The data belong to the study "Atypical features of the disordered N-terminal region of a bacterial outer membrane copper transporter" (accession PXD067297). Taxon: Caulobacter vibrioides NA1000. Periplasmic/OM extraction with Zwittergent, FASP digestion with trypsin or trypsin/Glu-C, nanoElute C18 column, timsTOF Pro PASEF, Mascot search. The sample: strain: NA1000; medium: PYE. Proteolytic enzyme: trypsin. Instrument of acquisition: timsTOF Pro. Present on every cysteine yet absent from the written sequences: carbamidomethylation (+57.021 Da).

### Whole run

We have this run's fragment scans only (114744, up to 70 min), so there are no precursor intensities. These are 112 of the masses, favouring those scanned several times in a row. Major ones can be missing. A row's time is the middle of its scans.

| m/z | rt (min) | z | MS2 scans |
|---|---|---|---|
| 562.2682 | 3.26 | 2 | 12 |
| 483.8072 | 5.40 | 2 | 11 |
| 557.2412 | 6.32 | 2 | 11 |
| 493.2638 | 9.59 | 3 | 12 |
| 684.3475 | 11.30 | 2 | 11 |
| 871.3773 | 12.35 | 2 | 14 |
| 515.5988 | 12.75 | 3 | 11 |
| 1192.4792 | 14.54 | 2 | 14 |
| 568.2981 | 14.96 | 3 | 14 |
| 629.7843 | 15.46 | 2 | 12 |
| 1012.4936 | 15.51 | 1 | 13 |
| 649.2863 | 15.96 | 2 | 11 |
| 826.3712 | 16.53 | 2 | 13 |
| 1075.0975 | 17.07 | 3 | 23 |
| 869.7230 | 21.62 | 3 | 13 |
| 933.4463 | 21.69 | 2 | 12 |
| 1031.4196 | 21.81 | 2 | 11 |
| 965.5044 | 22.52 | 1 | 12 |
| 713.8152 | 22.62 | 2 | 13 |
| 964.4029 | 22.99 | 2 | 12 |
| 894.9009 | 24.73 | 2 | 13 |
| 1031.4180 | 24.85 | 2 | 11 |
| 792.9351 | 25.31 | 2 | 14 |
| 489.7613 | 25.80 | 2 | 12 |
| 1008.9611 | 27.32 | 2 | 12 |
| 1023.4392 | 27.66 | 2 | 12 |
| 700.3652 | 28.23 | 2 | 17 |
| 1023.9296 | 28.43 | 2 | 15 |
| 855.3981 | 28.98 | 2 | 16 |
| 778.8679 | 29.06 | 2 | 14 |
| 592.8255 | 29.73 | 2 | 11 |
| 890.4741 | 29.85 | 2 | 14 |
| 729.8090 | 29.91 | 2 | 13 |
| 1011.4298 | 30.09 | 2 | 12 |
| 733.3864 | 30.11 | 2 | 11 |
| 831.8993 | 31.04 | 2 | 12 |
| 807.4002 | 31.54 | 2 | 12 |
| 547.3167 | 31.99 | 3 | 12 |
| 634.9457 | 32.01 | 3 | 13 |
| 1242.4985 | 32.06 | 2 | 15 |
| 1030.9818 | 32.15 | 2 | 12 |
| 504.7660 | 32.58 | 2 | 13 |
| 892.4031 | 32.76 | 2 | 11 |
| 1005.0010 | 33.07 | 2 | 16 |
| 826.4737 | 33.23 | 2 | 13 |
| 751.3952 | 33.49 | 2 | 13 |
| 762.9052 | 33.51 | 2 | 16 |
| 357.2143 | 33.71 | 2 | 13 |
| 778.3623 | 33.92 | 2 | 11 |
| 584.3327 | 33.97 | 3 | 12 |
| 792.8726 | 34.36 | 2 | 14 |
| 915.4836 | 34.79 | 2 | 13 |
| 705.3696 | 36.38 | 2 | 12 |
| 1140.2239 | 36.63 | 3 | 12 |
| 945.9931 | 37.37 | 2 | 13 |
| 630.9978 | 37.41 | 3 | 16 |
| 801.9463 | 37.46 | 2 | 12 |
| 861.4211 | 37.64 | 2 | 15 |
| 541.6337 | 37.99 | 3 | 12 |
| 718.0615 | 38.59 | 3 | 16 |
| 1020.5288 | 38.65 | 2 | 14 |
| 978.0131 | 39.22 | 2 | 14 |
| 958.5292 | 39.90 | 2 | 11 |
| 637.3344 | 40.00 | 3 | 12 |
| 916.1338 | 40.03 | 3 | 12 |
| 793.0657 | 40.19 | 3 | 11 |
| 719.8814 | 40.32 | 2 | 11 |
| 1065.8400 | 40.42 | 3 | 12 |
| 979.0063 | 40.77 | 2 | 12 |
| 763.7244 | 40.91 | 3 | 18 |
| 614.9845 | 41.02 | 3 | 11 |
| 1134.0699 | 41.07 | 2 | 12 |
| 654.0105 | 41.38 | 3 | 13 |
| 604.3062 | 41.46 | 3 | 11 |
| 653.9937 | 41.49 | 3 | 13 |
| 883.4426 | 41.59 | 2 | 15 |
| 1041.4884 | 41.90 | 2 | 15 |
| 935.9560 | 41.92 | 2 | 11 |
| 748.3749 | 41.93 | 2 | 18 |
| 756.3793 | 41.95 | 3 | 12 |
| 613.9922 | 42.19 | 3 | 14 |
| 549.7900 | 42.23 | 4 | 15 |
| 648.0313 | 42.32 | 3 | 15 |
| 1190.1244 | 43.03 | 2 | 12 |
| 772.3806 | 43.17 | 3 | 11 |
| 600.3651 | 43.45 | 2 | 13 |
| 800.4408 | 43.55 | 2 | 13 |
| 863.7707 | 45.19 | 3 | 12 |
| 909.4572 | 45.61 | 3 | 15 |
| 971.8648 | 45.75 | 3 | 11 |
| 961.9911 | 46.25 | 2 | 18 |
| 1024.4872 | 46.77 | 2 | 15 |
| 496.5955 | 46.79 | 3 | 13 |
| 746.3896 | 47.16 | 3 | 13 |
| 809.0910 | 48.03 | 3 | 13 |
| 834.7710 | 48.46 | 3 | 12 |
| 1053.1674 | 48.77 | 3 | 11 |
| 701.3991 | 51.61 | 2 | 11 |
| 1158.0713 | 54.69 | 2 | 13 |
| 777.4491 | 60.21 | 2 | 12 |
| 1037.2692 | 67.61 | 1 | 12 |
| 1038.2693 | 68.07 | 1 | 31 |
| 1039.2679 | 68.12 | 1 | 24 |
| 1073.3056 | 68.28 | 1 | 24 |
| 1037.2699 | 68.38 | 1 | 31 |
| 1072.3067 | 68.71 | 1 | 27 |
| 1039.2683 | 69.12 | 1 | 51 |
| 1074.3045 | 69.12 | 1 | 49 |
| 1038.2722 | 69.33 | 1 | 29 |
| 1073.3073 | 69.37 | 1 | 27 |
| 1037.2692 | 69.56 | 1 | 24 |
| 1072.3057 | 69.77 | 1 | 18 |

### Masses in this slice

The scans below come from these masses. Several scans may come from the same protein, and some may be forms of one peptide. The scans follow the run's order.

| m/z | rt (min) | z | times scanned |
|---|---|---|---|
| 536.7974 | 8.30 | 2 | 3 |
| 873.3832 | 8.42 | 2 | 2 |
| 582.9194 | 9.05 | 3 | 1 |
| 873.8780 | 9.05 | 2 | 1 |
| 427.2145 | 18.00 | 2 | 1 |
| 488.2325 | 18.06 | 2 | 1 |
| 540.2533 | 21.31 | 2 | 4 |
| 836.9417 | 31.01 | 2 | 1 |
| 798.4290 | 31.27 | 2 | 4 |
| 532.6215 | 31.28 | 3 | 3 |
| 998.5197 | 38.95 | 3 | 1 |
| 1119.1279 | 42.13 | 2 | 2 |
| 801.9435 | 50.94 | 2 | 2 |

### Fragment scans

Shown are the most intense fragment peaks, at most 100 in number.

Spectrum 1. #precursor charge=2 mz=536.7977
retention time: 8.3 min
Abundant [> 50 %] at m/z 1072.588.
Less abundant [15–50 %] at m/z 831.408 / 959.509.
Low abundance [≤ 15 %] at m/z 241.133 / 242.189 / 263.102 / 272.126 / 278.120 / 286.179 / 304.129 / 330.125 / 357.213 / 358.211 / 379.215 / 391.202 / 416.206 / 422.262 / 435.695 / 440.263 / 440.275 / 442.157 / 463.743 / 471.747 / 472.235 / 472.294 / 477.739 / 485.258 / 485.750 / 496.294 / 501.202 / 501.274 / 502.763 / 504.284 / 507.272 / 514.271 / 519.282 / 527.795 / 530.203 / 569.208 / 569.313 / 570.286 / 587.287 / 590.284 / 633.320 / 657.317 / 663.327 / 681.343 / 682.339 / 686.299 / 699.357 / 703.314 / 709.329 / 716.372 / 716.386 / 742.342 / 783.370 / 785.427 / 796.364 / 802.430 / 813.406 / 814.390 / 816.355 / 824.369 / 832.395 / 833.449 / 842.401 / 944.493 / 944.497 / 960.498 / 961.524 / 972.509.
Interpretation: LKDFEHRK, probability 0.99
Identified fragments: 242.189 (b2+), 357.213 (b3+), 416.206 (y6++), 422.262 (y3-H2O+), 440.275 (y3+), 463.743 (b7++), 471.747 (y7-NH3++), 504.284 (b4+), 527.795 (parent-H2O++), 569.313 (y4+), 633.320 (b5+), 699.357 (y5-NH3+), 716.386 (y5+), 813.406 (y6-H2O+), 814.390 (y6-NH3+), 831.408 (y6+), 959.509 (y7+), 1072.588 (parent+)

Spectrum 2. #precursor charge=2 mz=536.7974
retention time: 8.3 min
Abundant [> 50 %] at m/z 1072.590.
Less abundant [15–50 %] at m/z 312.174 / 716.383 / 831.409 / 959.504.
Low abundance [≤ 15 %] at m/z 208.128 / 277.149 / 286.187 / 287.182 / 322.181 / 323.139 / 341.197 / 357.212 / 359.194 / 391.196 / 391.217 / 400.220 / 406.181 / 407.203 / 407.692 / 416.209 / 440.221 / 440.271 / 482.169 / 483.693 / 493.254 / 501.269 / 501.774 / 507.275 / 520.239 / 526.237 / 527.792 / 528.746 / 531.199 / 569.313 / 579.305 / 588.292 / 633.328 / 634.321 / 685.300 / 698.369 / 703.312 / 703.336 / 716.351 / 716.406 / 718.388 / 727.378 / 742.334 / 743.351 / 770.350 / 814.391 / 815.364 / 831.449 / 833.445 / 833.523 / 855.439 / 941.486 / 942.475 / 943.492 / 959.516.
The same precursor as scan 1 and at about the same time. Shared peaks include that scan's b3+, b5+, y3+, y4+, y5+, y6+, y6++ and y7+.
Interpretation: LKDFEHRK, probability 0.99
Identified fragments: 286.187 (y2-NH3+), 357.212 (b3+), 391.196 (KDF internal), 407.203 (y6-H2O++), 407.692 (y6-NH3++), 416.209 (y6++), 440.271 (y3+), 520.239 (KDFE internal), 527.792 (parent-H2O++), 569.313 (y4+), 633.328 (b5+), 698.369 (y5-H2O+), 716.383 (y5+), 814.391 (y6-NH3+), 831.409 (y6+), 941.486 (y7-H2O+), 942.475 (y7-NH3+), 959.504 (y7+), 1072.590 (parent+)

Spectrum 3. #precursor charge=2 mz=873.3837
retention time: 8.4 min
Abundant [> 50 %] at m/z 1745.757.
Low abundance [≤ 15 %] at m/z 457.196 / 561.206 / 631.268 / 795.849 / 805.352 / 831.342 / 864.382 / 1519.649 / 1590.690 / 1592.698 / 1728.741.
Interpretation: HNGHDAAQGQVSSTEAH, probability 0.90
Identified fragments: 457.196 (y4+), 561.206 (b5+), 631.268 (y6+), 795.849 (b16++), 831.342 (b8+), 864.382 (parent-H2O++), 1519.649 (b15+), 1590.690 (b16+), 1745.757 (parent+)

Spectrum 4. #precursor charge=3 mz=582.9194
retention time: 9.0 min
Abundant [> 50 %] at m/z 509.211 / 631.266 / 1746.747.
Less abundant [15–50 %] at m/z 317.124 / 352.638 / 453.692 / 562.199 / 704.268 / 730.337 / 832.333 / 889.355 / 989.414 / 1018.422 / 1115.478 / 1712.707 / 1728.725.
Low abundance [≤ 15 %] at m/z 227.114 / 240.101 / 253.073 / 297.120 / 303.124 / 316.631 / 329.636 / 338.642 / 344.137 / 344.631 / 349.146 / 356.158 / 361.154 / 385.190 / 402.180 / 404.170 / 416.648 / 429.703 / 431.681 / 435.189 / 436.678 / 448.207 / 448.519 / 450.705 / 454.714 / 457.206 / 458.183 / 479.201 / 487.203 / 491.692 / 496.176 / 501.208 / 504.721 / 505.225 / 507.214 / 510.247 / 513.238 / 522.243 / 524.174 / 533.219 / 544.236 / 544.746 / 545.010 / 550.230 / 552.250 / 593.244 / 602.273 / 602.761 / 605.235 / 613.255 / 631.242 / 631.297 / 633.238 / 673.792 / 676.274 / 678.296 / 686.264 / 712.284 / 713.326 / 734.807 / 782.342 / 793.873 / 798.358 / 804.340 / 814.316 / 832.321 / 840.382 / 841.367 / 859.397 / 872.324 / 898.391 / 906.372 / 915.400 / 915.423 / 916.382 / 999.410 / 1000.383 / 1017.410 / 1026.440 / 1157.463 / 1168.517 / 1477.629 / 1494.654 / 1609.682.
Against scan 3, the neutral mass is about 0.98 Da heavier. Shared peaks include scan 3's y4+ and y6+. Moved by the same mass: scan 3's b5+ to 562.199, b8+ to 832.333.
Interpretation: HN[Deamidated]GHDAAQGQVSSTEAH, probability 0.95
Identified fragments: 227.114 (y2+), 317.124 (b6++), 352.638 (b7++), 356.158 (y3+), 429.703 (y8++), 457.206 (y4+), 509.211 (b10++), 513.238 (y10-H2O++), 522.243 (y10++), 544.236 (y5+), 550.230 (b11-NH3++), 562.199 (b5+), 593.244 (b12-H2O++), 613.255 (y6-H2O+), 631.266 (y6+), 633.238 (b6+), 686.264 (b7-H2O+), 704.268 (b7+), 730.337 (y7+), 804.340 (a8+), 814.316 (b8-H2O+), 832.333 (b8+), 840.382 (y8-H2O+), 841.367 (y8-NH3+), 872.324 (b9-NH3+), 889.355 (b9+), 898.391 (y9-NH3+), 915.423 (y9+), 989.414 (a10+), 999.410 (b10-H2O+), 1000.383 (b10-NH3+), 1017.410 (b10+), 1026.440 (y10-NH3+), 1168.517 (y12-NH3+), 1477.629 (y15-NH3+), 1494.654 (y15+), 1609.682 (y16+), 1746.747 (parent+)

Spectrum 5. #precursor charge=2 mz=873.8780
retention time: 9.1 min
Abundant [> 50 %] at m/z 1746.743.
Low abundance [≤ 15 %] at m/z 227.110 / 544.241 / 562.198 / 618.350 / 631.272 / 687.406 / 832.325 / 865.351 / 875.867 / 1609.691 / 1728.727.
Same neutral mass as scan 4, in a different charge state and at about the same time. The peaks in common include that scan's b5+, b8+, y2+, y5+, y6+ and y16+.
Interpretation: HN[Deamidated]GHDAAQGQVSSTEAH, probability 0.85
Identified fragments: 227.110 (y2+), 544.241 (y5+), 562.198 (b5+), 631.272 (y6+), 832.325 (b8+), 865.351 (parent-NH3++), 1609.691 (y16+), 1746.743 (parent+)

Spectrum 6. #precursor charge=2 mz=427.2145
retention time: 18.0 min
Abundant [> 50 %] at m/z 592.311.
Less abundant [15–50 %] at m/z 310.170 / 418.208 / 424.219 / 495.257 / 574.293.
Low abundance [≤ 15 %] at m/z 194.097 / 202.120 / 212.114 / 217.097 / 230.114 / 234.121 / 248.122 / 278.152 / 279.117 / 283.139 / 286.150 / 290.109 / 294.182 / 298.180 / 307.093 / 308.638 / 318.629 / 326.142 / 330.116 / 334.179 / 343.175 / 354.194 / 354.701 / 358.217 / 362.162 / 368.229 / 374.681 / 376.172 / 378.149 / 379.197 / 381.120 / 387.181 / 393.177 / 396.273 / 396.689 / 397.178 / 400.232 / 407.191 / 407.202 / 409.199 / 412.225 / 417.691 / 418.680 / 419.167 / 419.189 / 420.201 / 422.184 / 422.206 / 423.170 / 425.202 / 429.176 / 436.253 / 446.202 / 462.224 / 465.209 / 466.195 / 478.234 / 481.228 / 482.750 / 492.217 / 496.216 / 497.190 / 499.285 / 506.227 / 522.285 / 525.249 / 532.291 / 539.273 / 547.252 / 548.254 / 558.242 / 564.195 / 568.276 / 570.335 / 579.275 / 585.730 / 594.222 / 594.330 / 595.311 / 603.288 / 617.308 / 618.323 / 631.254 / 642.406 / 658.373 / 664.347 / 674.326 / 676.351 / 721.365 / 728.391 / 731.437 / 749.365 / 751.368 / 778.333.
Interpretation: NFPANYK, probability 0.90
Identified fragments: 234.121 (a2+), 283.139 (PAN internal), 407.191 (y3-NH3+), 418.208 (parent-H2O++), 424.219 (y3+), 446.202 (PANY internal), 478.234 (y4-NH3+), 495.257 (y4+), 592.311 (y5+)

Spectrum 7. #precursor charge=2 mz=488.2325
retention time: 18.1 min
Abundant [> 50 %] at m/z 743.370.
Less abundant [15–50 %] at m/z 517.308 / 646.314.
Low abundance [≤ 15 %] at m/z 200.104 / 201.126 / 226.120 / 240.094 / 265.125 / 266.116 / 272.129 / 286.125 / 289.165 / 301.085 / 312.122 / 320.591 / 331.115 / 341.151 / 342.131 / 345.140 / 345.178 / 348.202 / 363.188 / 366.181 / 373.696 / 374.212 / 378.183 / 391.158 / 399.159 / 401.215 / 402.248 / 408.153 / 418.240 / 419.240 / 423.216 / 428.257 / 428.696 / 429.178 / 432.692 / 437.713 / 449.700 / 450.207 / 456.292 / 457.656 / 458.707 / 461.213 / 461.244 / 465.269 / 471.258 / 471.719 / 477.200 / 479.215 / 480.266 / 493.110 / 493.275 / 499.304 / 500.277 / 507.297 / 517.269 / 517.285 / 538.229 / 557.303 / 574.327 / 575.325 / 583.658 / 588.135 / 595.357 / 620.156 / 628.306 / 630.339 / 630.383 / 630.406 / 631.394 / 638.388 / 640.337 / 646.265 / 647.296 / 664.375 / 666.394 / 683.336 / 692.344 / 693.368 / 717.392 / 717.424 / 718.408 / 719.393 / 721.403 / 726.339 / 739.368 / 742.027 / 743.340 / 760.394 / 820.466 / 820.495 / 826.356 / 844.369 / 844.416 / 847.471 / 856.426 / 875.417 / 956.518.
Interpretation: MTPEDLNR, probability 0.99
Identified fragments: 289.165 (y2+), 342.131 (PED internal), 363.188 (y6-H2O++), 402.248 (y3+), 517.269 (y4+), 628.306 (y5-H2O+), 646.314 (y5+), 726.339 (y6-NH3+), 743.370 (y6+), 844.416 (y7+)

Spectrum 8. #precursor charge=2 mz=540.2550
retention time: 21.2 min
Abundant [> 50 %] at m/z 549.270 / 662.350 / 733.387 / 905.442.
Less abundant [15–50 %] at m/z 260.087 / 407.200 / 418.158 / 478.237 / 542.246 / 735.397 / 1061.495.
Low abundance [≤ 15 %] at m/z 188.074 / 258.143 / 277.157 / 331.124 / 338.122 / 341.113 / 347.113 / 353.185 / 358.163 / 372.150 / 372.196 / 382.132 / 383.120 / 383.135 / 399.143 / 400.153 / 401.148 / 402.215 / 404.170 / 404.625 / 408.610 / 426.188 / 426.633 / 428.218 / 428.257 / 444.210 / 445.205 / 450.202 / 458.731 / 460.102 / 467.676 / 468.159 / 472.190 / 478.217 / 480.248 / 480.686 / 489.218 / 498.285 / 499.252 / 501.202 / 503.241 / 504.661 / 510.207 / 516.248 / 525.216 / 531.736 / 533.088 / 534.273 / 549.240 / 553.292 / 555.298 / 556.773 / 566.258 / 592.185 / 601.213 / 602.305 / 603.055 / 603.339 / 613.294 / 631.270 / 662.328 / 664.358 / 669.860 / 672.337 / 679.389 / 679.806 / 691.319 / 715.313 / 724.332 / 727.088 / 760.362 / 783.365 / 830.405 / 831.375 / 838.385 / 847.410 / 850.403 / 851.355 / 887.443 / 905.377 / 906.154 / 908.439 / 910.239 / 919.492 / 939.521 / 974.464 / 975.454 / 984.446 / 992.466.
Interpretation: SSGDAIAAMEK, probability 0.99
Identified fragments: 258.143 (y2-H2O+), 260.087 (SGD internal), 331.124 (SGDA internal), 347.113 (b4+), 400.153 (b5-H2O+), 407.200 (y3+), 418.158 (b5+), 444.210 (y9-H2O++), 478.237 (y4+), 531.736 (parent-NH3++), 549.270 (y5+), 662.350 (y6+), 733.387 (y7+), 830.405 (y8-H2O+), 831.375 (y8-NH3+), 887.443 (y9-H2O+), 905.442 (y9+), 974.464 (y10-H2O+), 975.454 (y10-NH3+), 992.466 (y10+)

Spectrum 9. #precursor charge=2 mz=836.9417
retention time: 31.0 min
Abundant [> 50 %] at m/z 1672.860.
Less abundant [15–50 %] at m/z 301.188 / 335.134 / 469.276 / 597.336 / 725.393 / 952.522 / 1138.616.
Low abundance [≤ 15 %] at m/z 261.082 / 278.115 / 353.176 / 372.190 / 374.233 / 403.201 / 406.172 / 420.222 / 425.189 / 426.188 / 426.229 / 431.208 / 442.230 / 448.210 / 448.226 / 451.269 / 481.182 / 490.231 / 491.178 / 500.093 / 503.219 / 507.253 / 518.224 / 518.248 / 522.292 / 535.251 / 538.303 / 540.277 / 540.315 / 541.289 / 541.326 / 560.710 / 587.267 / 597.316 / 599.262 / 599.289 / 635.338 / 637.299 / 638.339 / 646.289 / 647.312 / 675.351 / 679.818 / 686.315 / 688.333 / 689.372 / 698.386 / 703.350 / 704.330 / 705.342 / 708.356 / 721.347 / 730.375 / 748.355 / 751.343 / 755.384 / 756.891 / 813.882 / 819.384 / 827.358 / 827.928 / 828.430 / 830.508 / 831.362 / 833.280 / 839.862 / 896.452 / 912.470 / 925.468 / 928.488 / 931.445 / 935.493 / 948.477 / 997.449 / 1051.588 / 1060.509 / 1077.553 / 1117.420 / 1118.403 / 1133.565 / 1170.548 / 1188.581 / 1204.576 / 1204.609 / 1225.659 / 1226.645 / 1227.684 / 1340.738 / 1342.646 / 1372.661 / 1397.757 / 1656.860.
Interpretation: YNGLSSVNIQGAPAPGK, probability 0.90
Identified fragments: 261.082 (b2-NH3+), 278.115 (b2+), 301.188 (y3+), 335.134 (b3+), 372.190 (NGLS internal), 420.222 (a4+), 448.226 (b4+), 469.276 (y5+), 507.253 (a5+), 518.224 (b5-NH3+), 535.251 (b5+), 540.315 (y6+), 597.336 (y7+), 689.372 (y15-H2O++), 698.386 (y15++), 703.350 (b7-H2O+), 704.330 (b7-NH3+), 708.356 (y8-NH3+), 721.347 (b7+), 725.393 (y8+), 827.928 (parent-H2O++), 828.430 (parent-NH3++), 931.445 (b9-NH3+), 935.493 (y10-NH3+), 948.477 (b9+), 952.522 (y10+), 1051.588 (y11+), 1133.565 (b11+), 1138.616 (y12+), 1204.609 (b12+), 1225.659 (y13+), 1372.661 (b14+), 1672.860 (parent+)

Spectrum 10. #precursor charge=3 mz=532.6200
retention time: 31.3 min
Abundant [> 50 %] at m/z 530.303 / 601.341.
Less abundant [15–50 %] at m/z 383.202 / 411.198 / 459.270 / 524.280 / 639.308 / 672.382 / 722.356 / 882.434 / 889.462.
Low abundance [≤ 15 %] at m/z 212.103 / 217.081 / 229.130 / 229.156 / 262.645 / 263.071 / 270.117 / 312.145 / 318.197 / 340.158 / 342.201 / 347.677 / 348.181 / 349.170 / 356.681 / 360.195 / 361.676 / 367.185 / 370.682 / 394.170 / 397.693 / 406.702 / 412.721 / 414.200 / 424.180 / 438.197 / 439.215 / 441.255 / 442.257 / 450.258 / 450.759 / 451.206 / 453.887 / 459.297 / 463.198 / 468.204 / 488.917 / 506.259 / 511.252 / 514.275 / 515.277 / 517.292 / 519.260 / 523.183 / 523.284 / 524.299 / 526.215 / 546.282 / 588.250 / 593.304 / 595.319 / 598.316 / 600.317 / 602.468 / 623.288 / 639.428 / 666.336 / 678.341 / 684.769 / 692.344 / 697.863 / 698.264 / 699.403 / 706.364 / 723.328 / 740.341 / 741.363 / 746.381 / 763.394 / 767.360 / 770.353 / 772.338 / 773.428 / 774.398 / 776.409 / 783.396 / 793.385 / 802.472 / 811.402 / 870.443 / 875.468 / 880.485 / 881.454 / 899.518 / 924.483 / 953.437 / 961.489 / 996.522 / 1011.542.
Interpretation: LAPGANALDTAAAVNAR, probability 0.99
Identified fragments: 229.130 (y2-NH3+), 360.195 (y3+), 411.198 (PGANA internal), 414.200 (NALD internal), 441.255 (y4-H2O+), 459.270 (y4+), 524.280 (b6+), 530.303 (y5+), 595.319 (b7+), 601.341 (y6+), 672.382 (y7+), 697.863 (y15-NH3++), 706.364 (y15++), 773.428 (y8+), 870.443 (y9-H2O+), 924.483 (b10+)

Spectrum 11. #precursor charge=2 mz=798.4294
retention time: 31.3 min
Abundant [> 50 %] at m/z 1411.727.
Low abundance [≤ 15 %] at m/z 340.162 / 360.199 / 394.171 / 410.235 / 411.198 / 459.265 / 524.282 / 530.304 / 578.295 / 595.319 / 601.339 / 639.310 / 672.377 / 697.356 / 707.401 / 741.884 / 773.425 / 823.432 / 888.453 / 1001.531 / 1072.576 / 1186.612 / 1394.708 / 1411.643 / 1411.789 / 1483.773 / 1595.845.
The same neutral mass as scan 10, in a different charge state and at about the same time. Recurring here: that scan's b6+, b7+, y3+, y4+, y5+, y6+, y7+ and y8+.
Interpretation: LAPGANALDTAAAVNAR, probability 0.99
Identified fragments: 340.162 (PGAN internal), 360.199 (y3+), 410.235 (b5+), 411.198 (PGANA internal), 459.265 (y4+), 524.282 (b6+), 530.304 (y5+), 578.295 (b7-NH3+), 595.319 (b7+), 601.339 (y6+), 672.377 (y7+), 697.356 (y15-H2O++), 741.884 (y16++), 773.425 (y8+), 823.432 (b9+), 888.453 (y9+), 1001.531 (y10+), 1072.576 (y11+), 1186.612 (y12+), 1394.708 (y15-NH3+), 1411.727 (y15+), 1595.845 (parent+)

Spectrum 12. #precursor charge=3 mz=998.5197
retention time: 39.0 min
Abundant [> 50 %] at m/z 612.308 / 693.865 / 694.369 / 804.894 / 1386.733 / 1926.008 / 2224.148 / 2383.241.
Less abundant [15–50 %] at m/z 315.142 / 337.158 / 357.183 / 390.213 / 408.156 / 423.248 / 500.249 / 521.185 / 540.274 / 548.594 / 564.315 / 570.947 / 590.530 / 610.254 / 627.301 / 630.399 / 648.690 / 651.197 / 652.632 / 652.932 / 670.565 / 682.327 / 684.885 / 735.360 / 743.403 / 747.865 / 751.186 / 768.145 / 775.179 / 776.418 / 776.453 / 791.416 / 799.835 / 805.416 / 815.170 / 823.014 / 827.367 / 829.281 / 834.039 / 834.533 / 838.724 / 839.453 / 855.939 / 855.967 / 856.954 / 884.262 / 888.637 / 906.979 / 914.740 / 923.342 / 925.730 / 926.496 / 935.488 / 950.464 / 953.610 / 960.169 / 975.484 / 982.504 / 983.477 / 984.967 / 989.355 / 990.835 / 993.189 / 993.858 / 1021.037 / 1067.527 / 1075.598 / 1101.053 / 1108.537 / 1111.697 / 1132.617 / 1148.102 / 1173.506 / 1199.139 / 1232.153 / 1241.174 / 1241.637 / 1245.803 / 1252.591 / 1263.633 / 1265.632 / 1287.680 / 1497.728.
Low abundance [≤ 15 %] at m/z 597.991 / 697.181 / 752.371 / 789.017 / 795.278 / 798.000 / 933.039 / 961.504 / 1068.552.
Interpretation: AQNAQVSAGQIGGTPNLPGTGLNATITAQSR, probability 0.90
Identified fragments: 390.213 (y3+), 540.274 (PGTGLN internal), 612.308 (b6+), 682.327 (b7-NH3+), 693.865 (y14++), 694.369 (y14++ isotope), 752.371 (b8-H2O+), 776.418 (y7+), 855.967 (y17++), 926.496 (y19-NH3++), 961.504 (y9+), 1068.552 (b11+), 1108.537 (b12-NH3+), 1148.102 (y24++), 1232.153 (y26-H2O++), 1241.174 (y26++), 1265.632 (b14-H2O+), 1386.733 (y14+), 1926.008 (y20+), 2224.148 (y23+)

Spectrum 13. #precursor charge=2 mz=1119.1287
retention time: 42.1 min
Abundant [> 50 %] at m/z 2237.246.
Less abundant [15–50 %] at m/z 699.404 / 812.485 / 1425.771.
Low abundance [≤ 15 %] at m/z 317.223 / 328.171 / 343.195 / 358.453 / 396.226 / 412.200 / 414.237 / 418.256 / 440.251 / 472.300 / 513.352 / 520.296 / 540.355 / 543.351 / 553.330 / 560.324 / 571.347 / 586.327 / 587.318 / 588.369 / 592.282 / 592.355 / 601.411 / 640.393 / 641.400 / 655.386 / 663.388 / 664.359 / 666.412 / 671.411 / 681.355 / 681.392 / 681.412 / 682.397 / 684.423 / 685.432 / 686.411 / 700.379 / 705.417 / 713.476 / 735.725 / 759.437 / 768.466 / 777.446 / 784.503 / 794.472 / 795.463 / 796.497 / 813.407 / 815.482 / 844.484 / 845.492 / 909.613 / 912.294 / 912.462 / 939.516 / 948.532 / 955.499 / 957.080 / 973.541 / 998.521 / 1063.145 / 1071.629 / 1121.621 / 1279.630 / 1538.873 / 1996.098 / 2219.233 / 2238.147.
Interpretation: LQTATALLPQEVQQQGLTVAK, probability 0.99
Identified fragments: 317.223 (y3+), 343.195 (b3+), 396.226 (b4-H2O+), 414.237 (b4+), 571.347 (y6-NH3+), 586.327 (b6+), 588.369 (y6+), 671.411 (a7+), 681.392 (b7-H2O+), 699.404 (b7+), 794.472 (b8-H2O+), 795.463 (b8-NH3+), 812.485 (b8+), 844.484 (y8+), 939.516 (y18-NH3++), 1071.629 (y10+), 1425.771 (y13+), 1538.873 (y14+), 1996.098 (y19+), 2237.246 (parent+)

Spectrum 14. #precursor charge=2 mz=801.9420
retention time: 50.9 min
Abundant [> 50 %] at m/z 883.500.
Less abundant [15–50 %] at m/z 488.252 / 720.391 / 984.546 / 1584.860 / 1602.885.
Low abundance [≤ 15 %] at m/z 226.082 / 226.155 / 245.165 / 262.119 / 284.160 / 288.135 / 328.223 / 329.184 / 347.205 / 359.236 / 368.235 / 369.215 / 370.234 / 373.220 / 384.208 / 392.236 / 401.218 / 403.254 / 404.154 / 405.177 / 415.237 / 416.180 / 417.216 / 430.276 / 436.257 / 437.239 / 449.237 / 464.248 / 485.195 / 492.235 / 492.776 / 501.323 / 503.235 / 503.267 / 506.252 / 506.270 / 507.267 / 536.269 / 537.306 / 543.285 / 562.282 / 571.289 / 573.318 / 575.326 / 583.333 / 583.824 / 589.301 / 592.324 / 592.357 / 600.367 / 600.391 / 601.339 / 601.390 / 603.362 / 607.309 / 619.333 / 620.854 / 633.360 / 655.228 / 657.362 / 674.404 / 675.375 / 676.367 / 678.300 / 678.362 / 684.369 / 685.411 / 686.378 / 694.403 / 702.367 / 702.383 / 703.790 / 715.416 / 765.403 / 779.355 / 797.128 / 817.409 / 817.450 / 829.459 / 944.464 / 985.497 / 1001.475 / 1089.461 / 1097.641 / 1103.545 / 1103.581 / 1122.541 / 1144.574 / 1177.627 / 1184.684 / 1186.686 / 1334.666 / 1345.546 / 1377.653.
Interpretation: LASFSLTPADVAAAIR, probability 0.99
Identified fragments: 359.236 (y3+), 401.218 (b4-H2O+), 430.276 (y4+), 449.237 (FSLT internal), 488.252 (b5-H2O+), 492.776 (y10++), 501.323 (y5+), 506.252 (b5+), 583.824 (y12-H2O++), 600.391 (y6+), 601.339 (b6-H2O+), 619.333 (b6+), 657.362 (y13-H2O++), 702.383 (b7-H2O+), 715.416 (y7+), 720.391 (b7+), 817.450 (b8+), 883.500 (y9+), 984.546 (y10+), 985.497 (b10-H2O+), 1097.641 (y11+), 1184.684 (y12+), 1602.885 (parent+)

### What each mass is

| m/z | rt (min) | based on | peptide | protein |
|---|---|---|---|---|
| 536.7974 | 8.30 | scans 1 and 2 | LKDFEHRK | acrB2 |
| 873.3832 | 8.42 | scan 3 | HNGHDAAQGQVSSTEAH | acrB2 |
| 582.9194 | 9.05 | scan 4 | HN[Deamidated]GHDAAQGQVSSTEAH | acrB2 |
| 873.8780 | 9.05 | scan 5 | HN[Deamidated]GHDAAQGQVSSTEAH | acrB2 |
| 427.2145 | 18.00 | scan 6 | NFPANYK | acrB2 |
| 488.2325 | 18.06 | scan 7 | MTPEDLNR | acrB2 |
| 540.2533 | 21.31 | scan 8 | SSGDAIAAMEK | acrB2 |
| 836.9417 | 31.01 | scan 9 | YNGLSSVNIQGAPAPGK | acrB2 |
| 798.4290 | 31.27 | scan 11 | LAPGANALDTAAAVNAR | acrB2 |
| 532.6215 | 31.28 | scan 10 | LAPGANALDTAAAVNAR | acrB2 |
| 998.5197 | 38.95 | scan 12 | AQNAQVSAGQIGGTPNLPGTGLNATITAQSR | acrB2 |
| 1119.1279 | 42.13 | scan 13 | LQTATALLPQEVQQQGLTVAK | acrB2 |
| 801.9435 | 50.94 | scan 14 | LASFSLTPADVAAAIR | acrB2 |

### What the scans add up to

- Scans 1, 2, 3, 4, 5, 6, 7, 8, 9, 10, 11, 12, 13 and 14: 10 peptides of Efflux pump membrane transporter (acrB2, A0A0H3C4R5). These scans cover residues 112-132, 194-240, 294-310, 317-323, 631-638, 780-787, 818-845 and 1035-1051 of its 1051 residues.